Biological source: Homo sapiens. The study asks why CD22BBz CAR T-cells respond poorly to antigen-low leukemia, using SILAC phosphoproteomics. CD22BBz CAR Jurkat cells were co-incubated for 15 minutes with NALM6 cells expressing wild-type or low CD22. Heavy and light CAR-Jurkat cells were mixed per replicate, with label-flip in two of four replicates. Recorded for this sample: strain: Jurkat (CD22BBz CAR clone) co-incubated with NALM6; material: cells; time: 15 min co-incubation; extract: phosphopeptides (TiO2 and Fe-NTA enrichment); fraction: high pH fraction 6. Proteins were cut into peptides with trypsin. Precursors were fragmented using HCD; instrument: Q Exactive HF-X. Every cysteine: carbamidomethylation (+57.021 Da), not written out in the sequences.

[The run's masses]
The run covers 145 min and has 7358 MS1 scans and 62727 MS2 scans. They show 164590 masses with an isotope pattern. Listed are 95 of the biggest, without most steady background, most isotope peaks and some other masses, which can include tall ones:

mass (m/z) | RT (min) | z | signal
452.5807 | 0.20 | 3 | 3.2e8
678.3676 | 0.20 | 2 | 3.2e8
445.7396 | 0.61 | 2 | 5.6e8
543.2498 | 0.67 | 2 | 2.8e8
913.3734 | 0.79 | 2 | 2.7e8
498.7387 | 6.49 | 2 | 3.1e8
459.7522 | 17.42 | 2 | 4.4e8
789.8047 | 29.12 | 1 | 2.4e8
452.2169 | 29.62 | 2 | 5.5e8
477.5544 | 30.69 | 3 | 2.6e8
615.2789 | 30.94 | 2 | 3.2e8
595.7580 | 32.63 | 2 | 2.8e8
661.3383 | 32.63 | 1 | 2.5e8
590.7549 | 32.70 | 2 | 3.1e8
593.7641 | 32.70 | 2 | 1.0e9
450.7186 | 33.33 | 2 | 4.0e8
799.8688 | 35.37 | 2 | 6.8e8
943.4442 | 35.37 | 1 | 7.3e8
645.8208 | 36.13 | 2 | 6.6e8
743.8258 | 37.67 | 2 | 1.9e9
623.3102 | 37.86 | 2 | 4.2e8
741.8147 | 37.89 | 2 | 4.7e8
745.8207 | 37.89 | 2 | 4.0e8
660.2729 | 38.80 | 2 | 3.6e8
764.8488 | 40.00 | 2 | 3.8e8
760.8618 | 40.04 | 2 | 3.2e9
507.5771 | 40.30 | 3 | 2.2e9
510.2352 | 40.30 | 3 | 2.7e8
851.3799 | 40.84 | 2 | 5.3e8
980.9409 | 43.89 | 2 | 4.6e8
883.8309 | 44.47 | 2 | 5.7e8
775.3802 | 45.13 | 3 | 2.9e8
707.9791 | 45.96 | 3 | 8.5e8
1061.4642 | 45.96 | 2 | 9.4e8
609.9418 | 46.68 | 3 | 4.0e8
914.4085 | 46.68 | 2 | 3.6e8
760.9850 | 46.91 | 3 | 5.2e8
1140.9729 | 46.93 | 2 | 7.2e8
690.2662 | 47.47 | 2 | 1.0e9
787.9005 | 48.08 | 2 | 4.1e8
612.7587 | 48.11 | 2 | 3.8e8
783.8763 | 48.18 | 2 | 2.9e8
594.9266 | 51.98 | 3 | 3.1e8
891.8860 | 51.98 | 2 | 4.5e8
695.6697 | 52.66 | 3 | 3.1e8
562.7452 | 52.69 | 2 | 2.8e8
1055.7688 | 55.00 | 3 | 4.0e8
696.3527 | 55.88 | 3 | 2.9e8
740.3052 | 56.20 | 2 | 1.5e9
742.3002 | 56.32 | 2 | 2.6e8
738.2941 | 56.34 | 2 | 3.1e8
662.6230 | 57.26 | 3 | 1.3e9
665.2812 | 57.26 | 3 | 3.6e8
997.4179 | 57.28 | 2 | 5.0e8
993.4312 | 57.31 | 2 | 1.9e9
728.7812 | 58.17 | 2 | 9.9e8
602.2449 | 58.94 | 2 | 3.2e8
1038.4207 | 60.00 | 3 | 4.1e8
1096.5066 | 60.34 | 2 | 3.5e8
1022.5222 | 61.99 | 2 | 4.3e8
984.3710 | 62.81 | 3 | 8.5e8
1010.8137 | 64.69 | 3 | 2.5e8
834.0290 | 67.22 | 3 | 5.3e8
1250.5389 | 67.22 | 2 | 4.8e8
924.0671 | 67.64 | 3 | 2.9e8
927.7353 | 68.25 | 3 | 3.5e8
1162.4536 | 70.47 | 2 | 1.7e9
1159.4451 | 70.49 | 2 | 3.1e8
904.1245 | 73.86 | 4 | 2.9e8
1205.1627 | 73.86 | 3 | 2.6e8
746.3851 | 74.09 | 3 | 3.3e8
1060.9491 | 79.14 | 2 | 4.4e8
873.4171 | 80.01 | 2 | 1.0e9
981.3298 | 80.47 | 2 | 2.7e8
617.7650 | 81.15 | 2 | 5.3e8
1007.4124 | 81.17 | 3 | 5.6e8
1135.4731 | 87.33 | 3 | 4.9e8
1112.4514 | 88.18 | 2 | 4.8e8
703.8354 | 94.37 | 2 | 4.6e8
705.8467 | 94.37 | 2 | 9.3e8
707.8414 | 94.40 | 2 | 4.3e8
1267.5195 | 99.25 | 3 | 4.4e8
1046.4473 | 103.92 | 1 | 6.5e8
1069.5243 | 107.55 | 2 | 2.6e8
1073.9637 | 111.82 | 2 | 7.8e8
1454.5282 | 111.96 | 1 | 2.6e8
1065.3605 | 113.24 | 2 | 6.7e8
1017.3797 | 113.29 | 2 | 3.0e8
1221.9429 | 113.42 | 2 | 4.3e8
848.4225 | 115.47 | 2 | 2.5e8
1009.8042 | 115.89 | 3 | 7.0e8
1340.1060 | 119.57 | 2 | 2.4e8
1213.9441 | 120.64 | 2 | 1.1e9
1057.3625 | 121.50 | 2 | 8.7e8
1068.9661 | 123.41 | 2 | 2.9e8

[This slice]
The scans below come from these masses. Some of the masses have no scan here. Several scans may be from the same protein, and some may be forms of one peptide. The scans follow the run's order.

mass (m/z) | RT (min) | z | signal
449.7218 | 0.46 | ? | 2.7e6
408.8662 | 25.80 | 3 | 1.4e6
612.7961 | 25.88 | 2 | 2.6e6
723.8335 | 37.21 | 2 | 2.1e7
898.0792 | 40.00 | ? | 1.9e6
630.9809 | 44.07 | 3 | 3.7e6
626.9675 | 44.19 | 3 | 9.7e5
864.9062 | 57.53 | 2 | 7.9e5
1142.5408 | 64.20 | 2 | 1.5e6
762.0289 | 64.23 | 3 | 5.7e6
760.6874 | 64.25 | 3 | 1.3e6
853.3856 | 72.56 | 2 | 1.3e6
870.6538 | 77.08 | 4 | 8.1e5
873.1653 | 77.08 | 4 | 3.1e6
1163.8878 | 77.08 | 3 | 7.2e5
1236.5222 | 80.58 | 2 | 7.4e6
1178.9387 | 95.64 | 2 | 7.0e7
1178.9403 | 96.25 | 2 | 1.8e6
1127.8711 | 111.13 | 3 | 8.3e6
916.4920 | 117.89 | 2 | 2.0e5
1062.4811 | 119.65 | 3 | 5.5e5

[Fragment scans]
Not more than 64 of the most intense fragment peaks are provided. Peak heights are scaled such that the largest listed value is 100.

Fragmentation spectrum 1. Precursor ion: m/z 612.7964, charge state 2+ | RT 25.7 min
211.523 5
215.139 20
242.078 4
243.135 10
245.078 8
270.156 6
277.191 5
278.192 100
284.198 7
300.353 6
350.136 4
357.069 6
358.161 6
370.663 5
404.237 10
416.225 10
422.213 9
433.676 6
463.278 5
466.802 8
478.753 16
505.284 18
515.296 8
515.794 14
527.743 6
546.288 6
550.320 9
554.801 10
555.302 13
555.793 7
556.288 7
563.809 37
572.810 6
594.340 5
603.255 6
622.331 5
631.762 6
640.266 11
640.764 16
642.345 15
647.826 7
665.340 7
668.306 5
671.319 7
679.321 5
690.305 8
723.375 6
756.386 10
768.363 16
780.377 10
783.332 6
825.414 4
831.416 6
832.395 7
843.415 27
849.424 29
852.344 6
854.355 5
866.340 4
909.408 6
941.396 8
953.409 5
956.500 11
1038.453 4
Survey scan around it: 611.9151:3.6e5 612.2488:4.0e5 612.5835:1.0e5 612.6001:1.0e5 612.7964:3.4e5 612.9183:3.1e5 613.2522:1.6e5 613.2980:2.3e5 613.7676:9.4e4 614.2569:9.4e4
Top hit: GLLSNHTGS[+79.9663]PR[+6.0201] [very high]
Protein: Chromatin assembly factor 1 subunit A (CHAF1A, Q13111)
Identified fragments:
y2 278.19
b3 284.20
y6 2+ 370.66
y4-H3PO4 404.24
y8-H3PO4 2+ 422.21
y9-H3PO4 2+ 478.75
y5-H3PO4 505.28
y9 2+ 527.74
precursor-H3PO4 2+ 563.81
a6 594.34
y5 603.26
b6 622.33
y6-H3PO4 642.35
b7 723.38
y7-H3PO4 756.39
y8-H3PO4 843.42
b9-H3PO4 849.42
y7 854.36
y8 941.40
y9-H3PO4 956.50

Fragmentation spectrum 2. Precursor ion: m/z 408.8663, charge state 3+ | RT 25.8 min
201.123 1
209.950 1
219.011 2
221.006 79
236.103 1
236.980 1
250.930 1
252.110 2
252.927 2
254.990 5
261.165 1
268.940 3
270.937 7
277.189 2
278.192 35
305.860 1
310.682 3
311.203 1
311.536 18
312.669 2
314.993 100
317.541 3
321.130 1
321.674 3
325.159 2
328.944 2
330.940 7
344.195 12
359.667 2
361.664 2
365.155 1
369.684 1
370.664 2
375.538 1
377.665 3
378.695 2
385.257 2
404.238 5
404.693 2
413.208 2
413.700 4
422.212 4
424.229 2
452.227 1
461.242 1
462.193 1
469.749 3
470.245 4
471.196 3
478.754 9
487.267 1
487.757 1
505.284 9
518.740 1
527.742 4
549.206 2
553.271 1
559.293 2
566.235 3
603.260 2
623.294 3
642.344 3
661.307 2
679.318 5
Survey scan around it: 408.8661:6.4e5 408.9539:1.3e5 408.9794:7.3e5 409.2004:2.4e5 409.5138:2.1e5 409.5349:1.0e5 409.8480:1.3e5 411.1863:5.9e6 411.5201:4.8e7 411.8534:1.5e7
Same neutral mass as scan 1, at another charge and at about the same time. Recurring here: that scan's y2, y5, y6 2+ and y9 2+.
Top hit: GLLSNHTGS[+79.9663]PR[+6.0201] [high]
Protein: Chromatin assembly factor 1 subunit A (CHAF1A, Q13111)
Identified fragments:
y2-NH3 261.17
y2 278.19
y6-H3PO4 2+ 321.67
y6 2+ 370.66
y7-H3PO4 2+ 378.70
y4-H3PO4 404.24
y8-H3PO4 2+ 422.21
int. LSNH 452.23
y8-H2O 2+ 462.19
y8 2+ 471.20
y9-H3PO4 2+ 478.75
y5-H3PO4 505.28
y9-H2O 2+ 518.74
y9 2+ 527.74
y5 603.26
y6-H3PO4 642.34

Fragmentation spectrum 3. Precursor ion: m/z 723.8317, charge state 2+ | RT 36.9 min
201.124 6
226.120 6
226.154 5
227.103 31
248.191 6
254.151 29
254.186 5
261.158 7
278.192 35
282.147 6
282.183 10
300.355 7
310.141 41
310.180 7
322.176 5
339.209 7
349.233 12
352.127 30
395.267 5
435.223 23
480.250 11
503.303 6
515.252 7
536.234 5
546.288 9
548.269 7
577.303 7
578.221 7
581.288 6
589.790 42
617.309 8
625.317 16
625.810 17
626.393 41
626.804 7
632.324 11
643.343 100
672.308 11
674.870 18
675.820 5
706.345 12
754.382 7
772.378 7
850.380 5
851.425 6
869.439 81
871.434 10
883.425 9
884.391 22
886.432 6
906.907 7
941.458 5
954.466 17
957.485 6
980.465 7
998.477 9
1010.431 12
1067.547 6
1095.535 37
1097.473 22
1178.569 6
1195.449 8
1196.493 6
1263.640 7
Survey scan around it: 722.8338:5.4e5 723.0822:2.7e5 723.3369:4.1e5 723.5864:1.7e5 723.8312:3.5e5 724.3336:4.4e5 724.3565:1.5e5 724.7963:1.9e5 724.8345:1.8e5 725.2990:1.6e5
Top hit: VAT[+79.9663]PEPEPPSTNK [very high]
Protein: AF4/FMR2 family member 2 (AFF2, P51816)
Identified fragments:
int. PE 227.10
b3-H3PO4 254.15
y2 261.16
int. PPS 282.15
y6 2+ 322.18
b3 352.13
y8 2+ 435.22
b5-H3PO4 480.25
y5 546.29
y10 2+ 548.27
b6-H3PO4 577.30
b5 578.22
y11-H3PO4 2+ 589.79
y6 643.34
b7-H3PO4 706.35
y7-H2O 754.38
y7 772.38
y8-H2O 851.43
y8 869.44
y9-H2O 980.47
y9 998.48
y10 1095.54
y11-H3PO4 1178.57

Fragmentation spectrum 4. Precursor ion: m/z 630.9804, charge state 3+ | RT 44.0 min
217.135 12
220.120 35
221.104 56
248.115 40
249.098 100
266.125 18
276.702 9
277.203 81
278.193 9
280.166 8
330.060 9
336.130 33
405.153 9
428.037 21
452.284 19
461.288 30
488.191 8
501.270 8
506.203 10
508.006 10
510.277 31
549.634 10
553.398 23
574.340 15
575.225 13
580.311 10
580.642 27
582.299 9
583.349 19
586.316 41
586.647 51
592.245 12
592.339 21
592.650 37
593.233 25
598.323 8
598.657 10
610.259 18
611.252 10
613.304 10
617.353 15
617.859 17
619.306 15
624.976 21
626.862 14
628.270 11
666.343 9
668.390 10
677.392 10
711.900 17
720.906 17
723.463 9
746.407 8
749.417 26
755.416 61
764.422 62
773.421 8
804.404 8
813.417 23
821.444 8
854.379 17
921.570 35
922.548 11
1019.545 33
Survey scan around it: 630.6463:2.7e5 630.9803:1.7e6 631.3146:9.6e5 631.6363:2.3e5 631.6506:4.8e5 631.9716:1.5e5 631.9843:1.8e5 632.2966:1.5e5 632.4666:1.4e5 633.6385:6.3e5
Top hit: QHSSTSPFPTST[+79.9663]PLR[+6.0201]R[+6.0201] [moderate]; or QHSSTSPFPTS[+79.9663]TPLR[+6.0201]R[+6.0201] [very low]
Too few site-determining ions to place the modification firmly.
Protein: Chromatin assembly factor 1 subunit A (CHAF1A, Q13111)
Identified fragments for the first candidate:
b2-H2O 248.12
b2-NH3 249.10
b2 266.13
y4 2+ 277.20
b3-NH3 336.13
y8-H3PO4 2+ 461.29
y8-H2O 2+ 501.27
y8 2+ 510.28
y4 553.40
y10-H3PO4 2+ 583.35
precursor-H3PO4 3+ 598.32
precursor-H3PO4 3+ M+1 598.66
b6-H2O 610.26
precursor-H2O 3+ 624.98
y11-H3PO4 2+ 626.86
b6 628.27
y12-H3PO4 2+ 677.39
y13-H3PO4 2+ 720.91
y6-H3PO4 723.46
y14-H3PO4 2+ 764.42
y14 2+ 813.42
y6 821.44
b8-H2O 854.38
y8-H3PO4 921.57
y8 1019.55

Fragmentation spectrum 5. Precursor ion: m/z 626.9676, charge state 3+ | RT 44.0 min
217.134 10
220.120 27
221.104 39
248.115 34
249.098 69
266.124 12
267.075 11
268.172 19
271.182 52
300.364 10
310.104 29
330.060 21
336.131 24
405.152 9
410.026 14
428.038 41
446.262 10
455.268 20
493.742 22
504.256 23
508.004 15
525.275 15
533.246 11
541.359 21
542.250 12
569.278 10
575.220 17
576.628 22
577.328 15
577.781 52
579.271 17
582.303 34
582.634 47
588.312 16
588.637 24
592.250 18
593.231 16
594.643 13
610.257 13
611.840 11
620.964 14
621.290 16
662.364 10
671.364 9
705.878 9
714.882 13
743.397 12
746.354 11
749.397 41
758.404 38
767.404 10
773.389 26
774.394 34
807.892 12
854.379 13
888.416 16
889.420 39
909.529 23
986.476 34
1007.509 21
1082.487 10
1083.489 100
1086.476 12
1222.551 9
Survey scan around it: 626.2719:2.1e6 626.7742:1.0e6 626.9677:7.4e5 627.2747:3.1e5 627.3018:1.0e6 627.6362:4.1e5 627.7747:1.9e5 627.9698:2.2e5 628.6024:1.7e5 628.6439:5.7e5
Top hit: QHSSTSPFPTST[+79.9663]PLRR [moderate]; or QHSSTSPFPTS[+79.9663]TPLRR [very low]; or QHSSTSPFPT[+79.9663]STPLRR [very low]
Too few site-determining ions to place the modification firmly.
Protein: Chromatin assembly factor 1 subunit A (CHAF1A, Q13111)
Identified fragments for the first candidate:
b2-H2O 248.12
b2-NH3 249.10
b2 266.12
y4 2+ 271.18
b3-NH3 336.13
y8-H3PO4 2+ 455.27
y8 2+ 504.26
y4 541.36
y9-NH3 2+ 569.28
y10-H3PO4 2+ 577.33
y9 2+ 577.78
b11 2+ 579.27
b6-H2O 610.26
precursor-H2O 3+ 620.96
precursor-NH3 3+ 621.29
y12-H3PO4 2+ 671.36
y13-H3PO4 2+ 714.88
y14-H3PO4 2+ 758.40
b8-H2O 854.38
y8-H3PO4 909.53
y8 1007.51

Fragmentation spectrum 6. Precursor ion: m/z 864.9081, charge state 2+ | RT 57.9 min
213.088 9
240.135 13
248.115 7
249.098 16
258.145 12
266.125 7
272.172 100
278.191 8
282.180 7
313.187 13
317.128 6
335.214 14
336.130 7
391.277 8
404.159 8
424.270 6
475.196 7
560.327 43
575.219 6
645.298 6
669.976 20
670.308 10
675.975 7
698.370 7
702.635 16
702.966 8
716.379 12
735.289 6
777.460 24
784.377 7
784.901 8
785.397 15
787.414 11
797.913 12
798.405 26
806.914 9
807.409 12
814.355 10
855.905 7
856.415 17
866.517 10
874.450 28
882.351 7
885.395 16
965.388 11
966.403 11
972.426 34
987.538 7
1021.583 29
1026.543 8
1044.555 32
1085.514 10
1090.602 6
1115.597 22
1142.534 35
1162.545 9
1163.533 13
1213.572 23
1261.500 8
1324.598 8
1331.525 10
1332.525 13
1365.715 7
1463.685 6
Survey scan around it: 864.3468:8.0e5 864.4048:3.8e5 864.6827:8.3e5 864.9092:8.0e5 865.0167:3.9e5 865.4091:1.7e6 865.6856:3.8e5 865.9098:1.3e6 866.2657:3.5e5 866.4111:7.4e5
Top hit: QHSSTS[+79.9663]PFPTSTPLR[+6.0201] [moderate]; or QHSST[+79.9663]SPFPTSTPLR[+6.0201] [very low]
Too few site-determining ions to place the modification firmly.
Protein: Chromatin assembly factor 1 subunit A (CHAF1A, Q13111), if the peptide is right
Identified fragments for the first candidate:
b2-H2O 248.12
b2-NH3 249.10
b2 266.13
b3-NH3 336.13
y3 391.28
y7 777.46
precursor-H2O 2+ 855.91
y9 1021.58
y10-H3PO4 1090.60
y13-H3PO4 1365.72
y13 1463.69

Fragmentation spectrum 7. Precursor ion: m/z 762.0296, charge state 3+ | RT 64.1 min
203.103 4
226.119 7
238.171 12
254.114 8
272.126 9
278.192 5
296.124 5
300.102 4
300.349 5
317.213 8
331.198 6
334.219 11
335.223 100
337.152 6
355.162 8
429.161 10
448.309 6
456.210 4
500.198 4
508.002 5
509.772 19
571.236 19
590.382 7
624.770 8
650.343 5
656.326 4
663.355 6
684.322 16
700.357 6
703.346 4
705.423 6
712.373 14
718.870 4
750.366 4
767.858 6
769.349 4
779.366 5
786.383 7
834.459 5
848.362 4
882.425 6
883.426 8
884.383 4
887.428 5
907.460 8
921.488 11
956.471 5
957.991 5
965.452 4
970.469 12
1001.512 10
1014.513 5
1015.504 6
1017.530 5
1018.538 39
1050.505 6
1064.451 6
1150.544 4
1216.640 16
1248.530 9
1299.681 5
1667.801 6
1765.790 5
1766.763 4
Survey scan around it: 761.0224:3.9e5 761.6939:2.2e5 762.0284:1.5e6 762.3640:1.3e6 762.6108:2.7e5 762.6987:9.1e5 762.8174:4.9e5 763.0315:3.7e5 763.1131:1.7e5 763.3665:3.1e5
Top hit: SPSTTYLHT[+79.9663]PTPSEDAAIPSK[+4.0251] [very high]
Protein: Chromatin assembly factor 1 subunit A (CHAF1A, Q13111)
Identified fragments:
int. TT 203.10
y2 238.17
b3-H2O 254.11
b3 272.13
y3-H2O 317.21
y3 335.22
b4-H2O 355.16
int. PSED 429.16
y4 448.31
b5-H2O 456.21
int. PSEDA 500.20
y10 2+ 509.77
int. PSEDAA 571.24
y6 590.38
b11-H2O 2+ 624.77
y13-H3PO4 2+ 650.34
y14-H3PO4 2+ 718.87
b7 750.37
y14 2+ 767.86
y8 834.46
b8 887.43
y17-H3PO4 2+ 907.46
y9 921.49
y17 2+ 956.47
y18-H3PO4 2+ 957.99
b9-H3PO4 970.47
y10-NH3 1001.51
y10 1018.54
y19 2+ 1050.51
y12 1216.64
b11-H2O 1248.53
y13-H3PO4 1299.68

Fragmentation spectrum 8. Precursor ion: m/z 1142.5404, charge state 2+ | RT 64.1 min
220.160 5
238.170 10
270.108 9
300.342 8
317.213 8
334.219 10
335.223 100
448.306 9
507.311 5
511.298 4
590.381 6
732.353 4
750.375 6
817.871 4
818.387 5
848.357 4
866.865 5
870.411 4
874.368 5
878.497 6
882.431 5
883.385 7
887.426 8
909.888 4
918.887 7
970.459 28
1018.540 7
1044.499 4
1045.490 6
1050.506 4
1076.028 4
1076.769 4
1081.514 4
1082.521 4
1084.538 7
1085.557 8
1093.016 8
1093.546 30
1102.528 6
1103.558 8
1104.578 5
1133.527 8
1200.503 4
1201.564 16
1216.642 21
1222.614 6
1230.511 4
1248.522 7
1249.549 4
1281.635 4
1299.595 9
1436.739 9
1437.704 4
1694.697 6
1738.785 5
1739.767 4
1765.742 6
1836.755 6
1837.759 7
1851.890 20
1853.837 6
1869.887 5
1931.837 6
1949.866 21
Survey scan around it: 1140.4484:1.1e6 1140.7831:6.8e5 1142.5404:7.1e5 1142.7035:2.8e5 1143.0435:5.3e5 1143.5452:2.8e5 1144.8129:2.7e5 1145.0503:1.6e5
Same neutral mass as scan 7, in a different charge state and at about the same time. Recurring here: scan 7's b8, y2, y3, y4, y6, y10, y12 and y19 2+.
Top hit: SPSTTYLHT[+79.9663]PTPSEDAAIPSK[+4.0251] [very high]
Protein: Chromatin assembly factor 1 subunit A (CHAF1A, Q13111)
Identified fragments:
y2-H2O 220.16
y2 238.17
y3-H2O 317.21
y3 335.22
y4 448.31
y6 590.38
b7-H2O 732.35
b7 750.38
b16-H2O 2+ 874.37
b16 2+ 883.39
b8 887.43
b17-H2O 2+ 909.89
b17 2+ 918.89
b9-H3PO4 970.46
y10 1018.54
y19 2+ 1050.51
precursor-H3PO4 2+ 1093.55
precursor-H2O 2+ 1133.53
y12 1216.64
b11-H2O 1248.52
y14-H3PO4 1436.74
b15 1694.70
b17-H3PO4 1738.79
b16 1765.74
b17 1836.76
b17 M+1 1837.76
b18-H3PO4 1851.89
b18-H2O 1931.84
b18 1949.87

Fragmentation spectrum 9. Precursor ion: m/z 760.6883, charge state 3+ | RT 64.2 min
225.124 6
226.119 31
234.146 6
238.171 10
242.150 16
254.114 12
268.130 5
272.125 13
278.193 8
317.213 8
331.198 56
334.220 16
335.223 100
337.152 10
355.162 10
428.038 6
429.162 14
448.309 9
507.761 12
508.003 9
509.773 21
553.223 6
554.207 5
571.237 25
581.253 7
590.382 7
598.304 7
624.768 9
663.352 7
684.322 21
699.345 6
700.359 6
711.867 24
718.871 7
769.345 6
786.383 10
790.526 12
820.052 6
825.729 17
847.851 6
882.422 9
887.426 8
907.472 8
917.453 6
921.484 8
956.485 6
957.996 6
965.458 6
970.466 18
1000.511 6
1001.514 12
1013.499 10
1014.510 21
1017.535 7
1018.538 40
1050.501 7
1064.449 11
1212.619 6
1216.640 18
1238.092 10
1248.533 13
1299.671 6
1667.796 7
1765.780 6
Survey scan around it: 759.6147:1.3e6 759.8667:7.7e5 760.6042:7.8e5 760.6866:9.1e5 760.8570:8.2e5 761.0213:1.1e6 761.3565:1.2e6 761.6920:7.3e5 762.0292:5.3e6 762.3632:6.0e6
Against scan 8, this peptide measures about 4.02 Da lighter. Shared peaks include scan 8's b8. Shifted by that mass: scan 8's y2 to 234.15, y3 to 331.20, y10 to 1014.51, y12 to 1212.62.
Top hit: SPSTTYLHT[+79.9663]PTPSEDAAIPSK [moderate]; or S[+79.9663]PSTTYLHTPTPSEDAAIPSK [very low]
Too few site-determining ions to place the modification firmly.
Protein: Chromatin assembly factor 1 subunit A (CHAF1A, Q13111)
Identified fragments for the first candidate:
y2 234.15
b3-H2O 254.11
b3 272.13
y3 331.20
b4-H2O 355.16
int. PSED 429.16
y10 2+ 507.76
int. PSEDAA 571.24
y12-NH3 2+ 598.30
b11-H2O 2+ 624.77
b15 2+ 847.85
b8 887.43
y9 917.45
b9-H3PO4 970.47
y10 1014.51
y12 1212.62
b11-H2O 1248.53

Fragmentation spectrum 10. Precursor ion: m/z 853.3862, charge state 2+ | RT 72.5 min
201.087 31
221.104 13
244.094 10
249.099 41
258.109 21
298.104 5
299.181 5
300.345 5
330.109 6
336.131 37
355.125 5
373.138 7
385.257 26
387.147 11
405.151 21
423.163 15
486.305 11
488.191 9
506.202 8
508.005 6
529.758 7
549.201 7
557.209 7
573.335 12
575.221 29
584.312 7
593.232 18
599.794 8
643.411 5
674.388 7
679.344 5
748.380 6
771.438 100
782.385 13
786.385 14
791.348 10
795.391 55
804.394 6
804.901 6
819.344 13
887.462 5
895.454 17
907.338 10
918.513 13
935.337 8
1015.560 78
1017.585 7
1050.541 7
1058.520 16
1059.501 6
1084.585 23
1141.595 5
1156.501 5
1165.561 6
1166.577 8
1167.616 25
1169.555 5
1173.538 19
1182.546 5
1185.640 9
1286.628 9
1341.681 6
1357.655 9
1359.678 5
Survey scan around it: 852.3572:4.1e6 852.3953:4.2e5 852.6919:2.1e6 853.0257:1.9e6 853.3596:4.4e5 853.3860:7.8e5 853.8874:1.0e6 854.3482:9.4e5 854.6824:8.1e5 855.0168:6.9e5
Top hit: [-17.0265]-QHSSTS[+79.9663]PFPTSTPLR [high]
Protein: Chromatin assembly factor 1 subunit A (CHAF1A, Q13111)
Identified fragments:
a2 221.10
b2 249.10
b3 336.13
y3 385.26
b4-H2O 405.15
b4 423.16
y4 486.31
b5-H2O 506.20
y5 573.34
b6-H3PO4 593.23
y6 674.39
y7 771.44
precursor-H3PO4 2+ 804.39
precursor-H3PO4 2+ M+1 804.90
a8 907.34
y8 918.51
b8 935.34
y9 1015.56
y10-H3PO4 1084.59
y11-H3PO4 1185.64

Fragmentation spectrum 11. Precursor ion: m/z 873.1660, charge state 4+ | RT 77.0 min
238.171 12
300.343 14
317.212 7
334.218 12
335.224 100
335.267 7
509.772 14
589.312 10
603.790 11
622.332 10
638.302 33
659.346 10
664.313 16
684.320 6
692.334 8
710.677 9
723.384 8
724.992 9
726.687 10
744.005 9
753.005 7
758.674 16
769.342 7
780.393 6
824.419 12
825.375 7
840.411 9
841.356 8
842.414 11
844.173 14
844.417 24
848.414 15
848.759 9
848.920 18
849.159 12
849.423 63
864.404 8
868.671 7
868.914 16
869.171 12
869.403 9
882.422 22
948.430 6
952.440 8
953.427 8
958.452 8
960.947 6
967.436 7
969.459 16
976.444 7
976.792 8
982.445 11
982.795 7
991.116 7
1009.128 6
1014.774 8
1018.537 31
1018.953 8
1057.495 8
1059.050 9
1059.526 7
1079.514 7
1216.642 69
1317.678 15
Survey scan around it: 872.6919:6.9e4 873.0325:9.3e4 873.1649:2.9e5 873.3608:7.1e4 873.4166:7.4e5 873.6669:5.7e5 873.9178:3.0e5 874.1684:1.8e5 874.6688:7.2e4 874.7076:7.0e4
Against scan 7, the neutral mass is about 1205.57 Da heavier. Shared peaks include that scan's y2, y3, y10, y10 2+ and y12.
Top hit: GLLSNHTGS[+79.9663]PR[+6.0201]S[+79.9663]PSTTYLHTPTPSEDAAIPSK[+4.0251] [high]
Protein: Chromatin assembly factor 1 subunit A (CHAF1A, Q13111)
Identified fragments:
y2 238.17
y3-H2O 317.21
y3 335.22
y10 2+ 509.77
b11 2+ 603.79
b6 622.33
b12-H3PO4 2+ 638.30
y13 2+ 659.35
b7 723.38
b19 3+ 724.99
b20 3+ 758.67
b8 780.39
y23 3+ 848.41
b9-H3PO4 849.42
precursor-H2O 4+ 868.67
precursor-NH3 4+ 868.91
precursor-NH3 4+ M+1 869.17
b26 3+ 967.44
b18-H3PO4 2+ 969.46
b27 3+ 991.12
b28 3+ 1014.77
y10 1018.54
y20 2+ 1059.05
y12 1216.64
y13 1317.68

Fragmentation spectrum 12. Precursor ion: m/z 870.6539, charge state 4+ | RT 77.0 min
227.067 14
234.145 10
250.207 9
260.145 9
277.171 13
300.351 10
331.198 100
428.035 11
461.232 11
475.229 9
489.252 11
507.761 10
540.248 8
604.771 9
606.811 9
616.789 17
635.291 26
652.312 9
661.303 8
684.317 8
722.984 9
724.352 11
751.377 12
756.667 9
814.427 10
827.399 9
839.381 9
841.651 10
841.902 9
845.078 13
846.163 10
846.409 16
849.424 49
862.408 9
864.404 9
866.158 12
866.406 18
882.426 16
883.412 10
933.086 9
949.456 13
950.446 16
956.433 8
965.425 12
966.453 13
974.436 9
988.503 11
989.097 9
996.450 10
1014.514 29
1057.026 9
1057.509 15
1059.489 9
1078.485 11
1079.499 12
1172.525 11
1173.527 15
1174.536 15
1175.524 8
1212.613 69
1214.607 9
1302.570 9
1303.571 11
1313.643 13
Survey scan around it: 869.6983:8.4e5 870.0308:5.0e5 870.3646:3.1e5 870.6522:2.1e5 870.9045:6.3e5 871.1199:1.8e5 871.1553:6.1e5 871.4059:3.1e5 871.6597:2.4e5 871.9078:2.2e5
Top hit: GLLSNHTGS[+79.9663]PRS[+79.9663]PSTTYLHTPTPSEDAAIPSK [moderate]; or GLLS[+79.9663]NHTGSPRS[+79.9663]PSTTYLHTPTPSEDAAIPSK [very low]
Too few site-determining ions to place the modification firmly.
Protein: Chromatin assembly factor 1 subunit A (CHAF1A, Q13111), if the peptide is right
Identified fragments for the first candidate:
y2 234.15
y3 331.20
y10 2+ 507.76
y12 2+ 606.81
b12-H3PO4 2+ 635.29
b19 3+ 722.98
b20 3+ 756.67
y23 3+ 845.08
precursor-H3PO4 4+ 846.16
precursor-H3PO4 4+ M+1 846.41
b9-H3PO4 849.42
precursor-H2O 4+ 866.16
precursor-NH3 4+ 866.41
b26 3+ 965.43
b18-H3PO4 2+ 966.45
b27 3+ 989.10
y10 1014.51
y20 2+ 1057.03
y12 1212.61

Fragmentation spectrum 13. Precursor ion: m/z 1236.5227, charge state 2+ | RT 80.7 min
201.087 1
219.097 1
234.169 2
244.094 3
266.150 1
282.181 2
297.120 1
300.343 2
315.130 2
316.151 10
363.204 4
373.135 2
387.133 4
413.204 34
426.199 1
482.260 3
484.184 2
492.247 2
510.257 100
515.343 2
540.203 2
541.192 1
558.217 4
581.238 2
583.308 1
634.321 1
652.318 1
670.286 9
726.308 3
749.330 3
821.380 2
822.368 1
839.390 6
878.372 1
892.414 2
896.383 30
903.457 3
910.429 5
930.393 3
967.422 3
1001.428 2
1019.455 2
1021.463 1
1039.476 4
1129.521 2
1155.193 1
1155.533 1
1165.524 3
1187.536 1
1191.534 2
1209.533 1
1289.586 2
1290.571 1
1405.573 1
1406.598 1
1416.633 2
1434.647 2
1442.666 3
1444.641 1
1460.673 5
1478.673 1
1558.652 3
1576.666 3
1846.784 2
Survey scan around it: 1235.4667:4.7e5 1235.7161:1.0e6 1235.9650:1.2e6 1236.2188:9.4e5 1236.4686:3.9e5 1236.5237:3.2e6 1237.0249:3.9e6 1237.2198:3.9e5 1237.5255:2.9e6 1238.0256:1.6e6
Top hit: DGAEGQPALAETS[+79.9663]PTAPECPPPAE [high]; or DGAEGQPALAET[+79.9663]SPTAPECPPPAE [very low]
Too few site-determining ions to place the modification firmly.
Protein: Zinc finger and BTB domain-containing protein 17 (ZBTB17, Q13105)
Identified fragments for the first candidate:
y2-H2O 201.09
y2 219.10
b3 244.09
int. PPA 266.15
int. PAL 282.18
int. EGQ-H2O 297.12
int. EGQ 315.13
y3 316.15
int. PPPA 363.20
b4 373.14
int. PEC 387.13
y4 413.20
int. PALAE 482.26
int. PECP 484.18
y5-H2O 492.25
y5 510.26
b6-H2O 540.20
b6-NH3 541.19
b6 558.22
int. PECPP 581.24
int. PALAET 583.31
y6 670.29
b8 726.31
b9-H2O 821.38
b9-NH3 822.37
b9 839.39
y8-H2O 878.37
b10-H2O 892.41
y8 896.38
b10 910.43
y9 967.42
b11-H2O 1021.46
b11 1039.48
y11 1165.52
precursor-H3PO4 2+ 1187.54
b13-H3PO4 1209.53
b16-H3PO4 1478.67
b16-H2O 1558.65
b16 1576.67

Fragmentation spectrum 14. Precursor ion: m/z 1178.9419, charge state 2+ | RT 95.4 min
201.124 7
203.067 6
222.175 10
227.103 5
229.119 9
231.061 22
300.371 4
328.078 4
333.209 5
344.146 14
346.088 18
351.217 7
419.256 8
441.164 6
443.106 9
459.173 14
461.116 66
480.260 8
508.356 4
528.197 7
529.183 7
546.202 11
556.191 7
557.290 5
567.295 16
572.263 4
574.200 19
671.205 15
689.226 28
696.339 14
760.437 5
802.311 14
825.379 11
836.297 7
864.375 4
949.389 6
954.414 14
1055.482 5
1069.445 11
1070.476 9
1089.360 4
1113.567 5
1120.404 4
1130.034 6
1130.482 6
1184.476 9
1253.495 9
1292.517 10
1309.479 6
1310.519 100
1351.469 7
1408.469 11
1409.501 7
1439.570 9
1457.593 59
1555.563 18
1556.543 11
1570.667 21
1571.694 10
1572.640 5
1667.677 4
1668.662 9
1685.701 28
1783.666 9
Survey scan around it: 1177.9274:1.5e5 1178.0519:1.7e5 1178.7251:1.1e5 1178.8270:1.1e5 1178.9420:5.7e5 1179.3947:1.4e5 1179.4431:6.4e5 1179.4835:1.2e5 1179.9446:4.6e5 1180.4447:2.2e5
Top hit: DDDDIDLFGS[+79.9663]DDEEESEEAK[+4.0251] [very high]
Protein: Elongation factor 1-beta (EEF1B2, P24534)
Identified fragments:
int. DI-CO 201.12
a2 203.07
y2 222.18
int. DI 229.12
b2 231.06
b3-H2O 328.08
y3-H2O 333.21
int. DDI 344.15
b3 346.09
y3 351.22
b4-H2O 443.11
int. DDDI 459.17
b4 461.12
y4 480.26
a5 546.20
b5-H2O 556.19
y5 567.30
b5 574.20
b6 689.23
y6 696.34
b7 802.31
y7 825.38
b8 949.39
y8 954.41
y9 1069.45
y10 1184.48
y11-H3PO4 1253.50
y12-H3PO4 1310.52
y11 1351.47
y13-H3PO4 1457.59
y13 1555.56
y14-H3PO4 1570.67
y14 1668.66
y15-H3PO4 1685.70
y15 1783.67

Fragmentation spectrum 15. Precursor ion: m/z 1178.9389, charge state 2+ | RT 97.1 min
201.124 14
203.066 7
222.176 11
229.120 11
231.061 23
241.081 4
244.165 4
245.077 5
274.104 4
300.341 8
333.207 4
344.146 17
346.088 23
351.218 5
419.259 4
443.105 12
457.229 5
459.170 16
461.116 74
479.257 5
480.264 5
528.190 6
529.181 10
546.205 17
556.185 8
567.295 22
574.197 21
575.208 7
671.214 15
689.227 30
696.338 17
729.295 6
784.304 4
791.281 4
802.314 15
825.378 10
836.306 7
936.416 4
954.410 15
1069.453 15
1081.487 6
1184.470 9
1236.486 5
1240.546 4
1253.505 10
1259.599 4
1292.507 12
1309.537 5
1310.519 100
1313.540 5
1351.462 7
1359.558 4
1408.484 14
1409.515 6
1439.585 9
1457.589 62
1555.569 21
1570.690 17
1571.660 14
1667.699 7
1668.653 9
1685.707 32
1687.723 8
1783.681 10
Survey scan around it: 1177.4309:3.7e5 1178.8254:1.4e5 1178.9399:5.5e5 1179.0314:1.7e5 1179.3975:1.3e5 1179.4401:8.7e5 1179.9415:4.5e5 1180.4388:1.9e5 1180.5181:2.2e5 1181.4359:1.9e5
Same precursor as scan 14, but 2 min later. Shared peaks include that scan's y7, y8, y9, y10, y11, y13, y14 and y15.
Top hit: DDDDIDLFGS[+79.9663]DDEEESEEAK[+4.0251] [very high]
Protein: Elongation factor 1-beta (EEF1B2, P24534)
Identified fragments:
int. DI-CO 201.12
a2 203.07
y2 222.18
int. DI 229.12
b2 231.06
int. DE 245.08
y3-H2O 333.21
int. DDI 344.15
b3 346.09
y3 351.22
b4-H2O 443.11
int. DIDL 457.23
int. DDDI 459.17
b4 461.12
y4 480.26
a5 546.21
b5-H2O 556.19
y5 567.30
b5 574.20
b6-H2O 671.21
b6 689.23
y6 696.34
y13-H3PO4 2+ 729.30
b7-H2O 784.30
b7 802.31
y7 825.38
y8-H2O 936.42
y8 954.41
y9 1069.45
y10 1184.47
y11-H3PO4 1253.51
y12-H3PO4 1310.52
y11 1351.46
y12 1408.48
y13-H3PO4 1457.59
y13 1555.57
y14-H3PO4 1570.69
y14 1668.65
y15-H3PO4 1685.71
y15 1783.68

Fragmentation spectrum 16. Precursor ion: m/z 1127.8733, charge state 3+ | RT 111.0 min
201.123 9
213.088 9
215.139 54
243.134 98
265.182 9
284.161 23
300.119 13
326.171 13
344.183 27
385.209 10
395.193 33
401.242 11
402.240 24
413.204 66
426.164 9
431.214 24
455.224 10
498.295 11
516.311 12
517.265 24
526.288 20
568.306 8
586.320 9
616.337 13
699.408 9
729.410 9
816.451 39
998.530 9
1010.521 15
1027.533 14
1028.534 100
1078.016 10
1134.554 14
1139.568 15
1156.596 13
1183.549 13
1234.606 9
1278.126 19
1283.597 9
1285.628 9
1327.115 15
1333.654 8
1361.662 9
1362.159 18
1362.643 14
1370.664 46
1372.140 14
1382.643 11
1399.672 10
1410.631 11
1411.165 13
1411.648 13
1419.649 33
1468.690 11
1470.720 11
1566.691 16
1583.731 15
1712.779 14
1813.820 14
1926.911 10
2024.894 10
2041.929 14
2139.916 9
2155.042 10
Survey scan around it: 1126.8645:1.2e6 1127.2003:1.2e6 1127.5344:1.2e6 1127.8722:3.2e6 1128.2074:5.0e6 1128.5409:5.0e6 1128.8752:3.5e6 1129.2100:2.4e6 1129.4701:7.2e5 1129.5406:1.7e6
Top hit: IETSIGQSTVIIDLTEDS[+79.9663]NEQPDSLVDHNK[+4.0251] [very high]
Protein: Chromatin assembly factor 1 subunit A (CHAF1A, Q13111)
Identified fragments:
int. SI 201.12
int. PD 213.09
a2 215.14
b2 243.13
y2 265.18
int. PDS 300.12
b3-H2O 326.17
b3 344.18
y3-NH3 385.21
int. STVI 401.24
y3 402.24
b4-H2O 413.20
b4 431.21
y4 517.27
b5-H2O 526.29
y5 616.34
y6 729.41
y7 816.45
b10-H2O 998.53
y9-H2O 1010.52
y9 1028.53
y19-H3PO4 2+ 1078.02
y20-H3PO4 2+ 1134.55
y10-NH3 1139.57
y10 1156.60
y20 2+ 1183.55
y22-H3PO4 2+ 1234.61
y23-H3PO4 2+ 1278.13
y22 2+ 1283.60
y11 1285.63
y23 2+ 1327.12
y25-H3PO4 2+ 1370.66
y12-NH3 1382.64
y12 1399.67
y25-H2O 2+ 1410.63
y25-NH3 2+ 1411.17
y25 2+ 1419.65
y13-H3PO4 1468.69
y27-H3PO4 2+ 1470.72
y13 1566.69
y14-H3PO4 1583.73
y15-H3PO4 1712.78
y16-H3PO4 1813.82
y17-H3PO4 1926.91
y17 2024.89
y18-H3PO4 2041.93
y18 2139.92
y19-H3PO4 2155.04

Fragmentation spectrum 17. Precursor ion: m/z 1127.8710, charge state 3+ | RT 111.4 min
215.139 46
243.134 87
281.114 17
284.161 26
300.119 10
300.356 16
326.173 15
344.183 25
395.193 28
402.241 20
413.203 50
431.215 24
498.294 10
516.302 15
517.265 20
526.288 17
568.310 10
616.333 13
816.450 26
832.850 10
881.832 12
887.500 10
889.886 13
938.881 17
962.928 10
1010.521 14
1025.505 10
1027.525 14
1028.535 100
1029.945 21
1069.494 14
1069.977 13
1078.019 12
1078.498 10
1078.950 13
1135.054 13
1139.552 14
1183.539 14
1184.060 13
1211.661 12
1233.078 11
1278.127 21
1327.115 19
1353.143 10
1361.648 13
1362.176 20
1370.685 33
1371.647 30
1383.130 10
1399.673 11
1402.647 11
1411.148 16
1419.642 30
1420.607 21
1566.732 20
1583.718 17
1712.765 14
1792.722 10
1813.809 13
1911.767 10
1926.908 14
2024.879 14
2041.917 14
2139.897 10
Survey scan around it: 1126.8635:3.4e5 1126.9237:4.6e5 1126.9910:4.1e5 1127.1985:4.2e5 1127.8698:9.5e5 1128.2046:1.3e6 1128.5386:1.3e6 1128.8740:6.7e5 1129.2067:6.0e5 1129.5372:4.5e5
Same precursor as scan 16 and at about the same time. Shared peaks include scan 16's y7, y9, y12, y17, y18, y20 2+, y23 2+ and y25 2+.
Top hit: IETSIGQSTVIIDLTEDS[+79.9663]NEQPDSLVDHNK[+4.0251] [very high]
Protein: Chromatin assembly factor 1 subunit A (CHAF1A, Q13111)
Identified fragments:
a2 215.14
b2 243.13
int. PDS 300.12
b3-H2O 326.17
b3 344.18
y3 402.24
b4-H2O 413.20
b4 431.22
y4 517.27
b5-H2O 526.29
y5 616.33
y7 816.45
y14-NH3 2+ 832.85
y9-H2O 1010.52
y9 1028.54
y19-H3PO4 2+ 1078.02
y10-NH3 1139.55
y20 2+ 1183.54
y21 2+ 1233.08
y23-H3PO4 2+ 1278.13
y23 2+ 1327.12
y25-H3PO4 2+ 1370.69
y12 1399.67
y25-NH3 2+ 1411.15
y25 2+ 1419.64
y14-H3PO4 1583.72
y15-H3PO4 1712.77
y15-H2O 1792.72
y16-H3PO4 1813.81
y16 1911.77
y17-H3PO4 1926.91
y17 2024.88
y18-H3PO4 2041.92
y18 2139.90

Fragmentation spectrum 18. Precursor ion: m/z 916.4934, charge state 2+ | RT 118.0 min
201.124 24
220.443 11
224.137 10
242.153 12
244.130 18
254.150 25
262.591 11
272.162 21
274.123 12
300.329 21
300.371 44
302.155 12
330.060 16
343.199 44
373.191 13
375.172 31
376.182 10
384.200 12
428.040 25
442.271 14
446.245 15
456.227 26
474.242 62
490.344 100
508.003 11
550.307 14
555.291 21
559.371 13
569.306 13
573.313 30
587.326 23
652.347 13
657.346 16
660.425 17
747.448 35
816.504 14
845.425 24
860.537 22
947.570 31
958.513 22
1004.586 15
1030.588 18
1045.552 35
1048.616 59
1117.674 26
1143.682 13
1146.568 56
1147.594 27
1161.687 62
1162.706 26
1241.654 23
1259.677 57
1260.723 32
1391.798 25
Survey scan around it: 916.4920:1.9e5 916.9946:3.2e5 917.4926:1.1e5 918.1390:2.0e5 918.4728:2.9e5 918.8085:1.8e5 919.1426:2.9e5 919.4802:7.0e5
Top hit: VTAAMVLTSLSTS[+79.9663]PLVR[+6.0201] [very high]
Protein: Zinc finger protein 704 (ZNF704, Q6ZNC4)
Identified fragments:
b2 201.12
int. TAA 244.13
b3-H2O 254.15
b3 272.16
int. AAM 274.12
int. AMV 302.16
b4 343.20
int. AAMV 373.19
int. TAAM 375.17
a5 446.25
b5-H2O 456.23
b5 474.24
y4 490.34
y5-H3PO4 559.37
b6 573.31
y5 657.35
y6-H3PO4 660.43
y7-H3PO4 747.45
y7 845.43
y8-H3PO4 860.54
y9-H3PO4 947.57
y8 958.51
y9 1045.55
y10-H3PO4 1048.62
y11-H3PO4 1161.69
y11-H2O 1241.65
y11 1259.68
y13-H3PO4 1391.80

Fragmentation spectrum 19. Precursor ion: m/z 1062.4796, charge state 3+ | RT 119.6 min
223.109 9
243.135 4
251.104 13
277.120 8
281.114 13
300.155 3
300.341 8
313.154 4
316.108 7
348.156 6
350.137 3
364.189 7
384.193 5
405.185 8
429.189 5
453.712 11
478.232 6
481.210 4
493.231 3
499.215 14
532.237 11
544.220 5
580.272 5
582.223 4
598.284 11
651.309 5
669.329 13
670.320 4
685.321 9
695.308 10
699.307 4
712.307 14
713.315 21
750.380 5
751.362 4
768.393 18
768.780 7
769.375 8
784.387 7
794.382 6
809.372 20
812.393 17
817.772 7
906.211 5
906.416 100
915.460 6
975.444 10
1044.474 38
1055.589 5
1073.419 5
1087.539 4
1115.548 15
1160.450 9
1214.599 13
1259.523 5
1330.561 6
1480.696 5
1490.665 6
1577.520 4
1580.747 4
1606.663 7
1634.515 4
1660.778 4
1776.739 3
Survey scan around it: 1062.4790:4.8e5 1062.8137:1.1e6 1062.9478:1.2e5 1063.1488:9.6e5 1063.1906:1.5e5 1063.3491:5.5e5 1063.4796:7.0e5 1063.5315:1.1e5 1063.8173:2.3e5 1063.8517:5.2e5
Top hit: SYIEGYVPSQADVAVFEAVSS[+79.9663]PPPADLCH [very high]
Protein: Elongation factor 1-beta (EEF1B2, P24534)
Identified fragments:
a2 223.11
int. IE 243.14
b2 251.10
int. FE 277.12
int. IEG 300.16
int. PSQ 313.15
y2 316.11
int. FEA 348.16
int. EGY 350.14
b3 364.19
y7 2+ 405.19
y3 429.19
y8 2+ 453.71
int. PPPAD 478.23
b4 493.23
int. PSQAD 499.22
b5-H2O 532.24
y4 544.22
int. PSQADV 598.28
a6 685.32
b6-H2O 695.31
y6 712.31
b6 713.32
a7 784.39
b7-H2O 794.38
y7 809.37
b7 812.39
y8 906.42
y9-H3PO4 975.44
y9 1073.42
y10 1160.45
y11 1259.52
y12 1330.56
b14 1480.70
y14 1606.66

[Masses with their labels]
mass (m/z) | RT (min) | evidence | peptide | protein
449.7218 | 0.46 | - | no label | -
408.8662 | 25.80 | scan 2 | GLLSNHTGS[+79.9663]PR[+6.0201] | CHAF1A
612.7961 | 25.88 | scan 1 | GLLSNHTGS[+79.9663]PR[+6.0201] | CHAF1A
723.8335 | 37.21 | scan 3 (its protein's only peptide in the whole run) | VAT[+79.9663]PEPEPPSTNK | AFF2 (rests on one peptide)
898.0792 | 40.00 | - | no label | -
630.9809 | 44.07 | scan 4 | QHSSTSPFPTST[+79.9663]PLR[+6.0201]R[+6.0201] (site uncertain) | CHAF1A
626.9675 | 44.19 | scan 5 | QHSSTSPFPTST[+79.9663]PLRR (site uncertain) | CHAF1A
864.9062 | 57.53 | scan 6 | QHSSTS[+79.9663]PFPTSTPLR[+6.0201] (uncertain) | CHAF1A, if the peptide is right
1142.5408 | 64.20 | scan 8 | SPSTTYLHT[+79.9663]PTPSEDAAIPSK[+4.0251] | CHAF1A
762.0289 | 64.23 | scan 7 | SPSTTYLHT[+79.9663]PTPSEDAAIPSK[+4.0251] | CHAF1A
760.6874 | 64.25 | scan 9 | SPSTTYLHT[+79.9663]PTPSEDAAIPSK (site uncertain) | CHAF1A
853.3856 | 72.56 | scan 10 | [-17.0265]-QHSSTS[+79.9663]PFPTSTPLR | CHAF1A
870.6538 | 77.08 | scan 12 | GLLSNHTGS[+79.9663]PRS[+79.9663]PSTTYLHTPTPSEDAAIPSK (uncertain) | CHAF1A, if the peptide is right
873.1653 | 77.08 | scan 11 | GLLSNHTGS[+79.9663]PR[+6.0201]S[+79.9663]PSTTYLHTPTPSEDAAIPSK[+4.0251] | CHAF1A
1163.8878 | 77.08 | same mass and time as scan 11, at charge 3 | GLLSNHTGS[+79.9663]PR[+6.0201]S[+79.9663]PSTTYLHTPTPSEDAAIPSK[+4.0251] | CHAF1A
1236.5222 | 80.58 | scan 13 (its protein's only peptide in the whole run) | DGAEGQPALAETS[+79.9663]PTAPECPPPAE (site uncertain) | ZBTB17 (rests on one peptide)
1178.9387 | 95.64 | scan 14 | DDDDIDLFGS[+79.9663]DDEEESEEAK[+4.0251] | EEF1B2
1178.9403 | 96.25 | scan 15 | DDDDIDLFGS[+79.9663]DDEEESEEAK[+4.0251] | EEF1B2
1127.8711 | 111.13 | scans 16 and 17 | IETSIGQSTVIIDLTEDS[+79.9663]NEQPDSLVDHNK[+4.0251] | CHAF1A
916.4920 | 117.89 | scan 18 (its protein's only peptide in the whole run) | VTAAMVLTSLSTS[+79.9663]PLVR[+6.0201] | ZNF704 (rests on one peptide)
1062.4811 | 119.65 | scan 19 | SYIEGYVPSQADVAVFEAVSS[+79.9663]PPPADLCH | EEF1B2

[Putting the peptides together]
- Scans 1, 2, 4, 5, 7, 8, 9, 10, 11, 16 and 17: 6 peptides of Chromatin assembly factor 1 subunit A (CHAF1A, Q13111). These scans cover residues 106-135, 305-320 and 764-795 of its 956 residues. Scans 6 and 12 may belong here too.
- Scans 14, 15 and 19: 2 peptides of Elongation factor 1-beta (EEF1B2, P24534). These scans cover residues 23-51 and 97-116 of its 225 residues.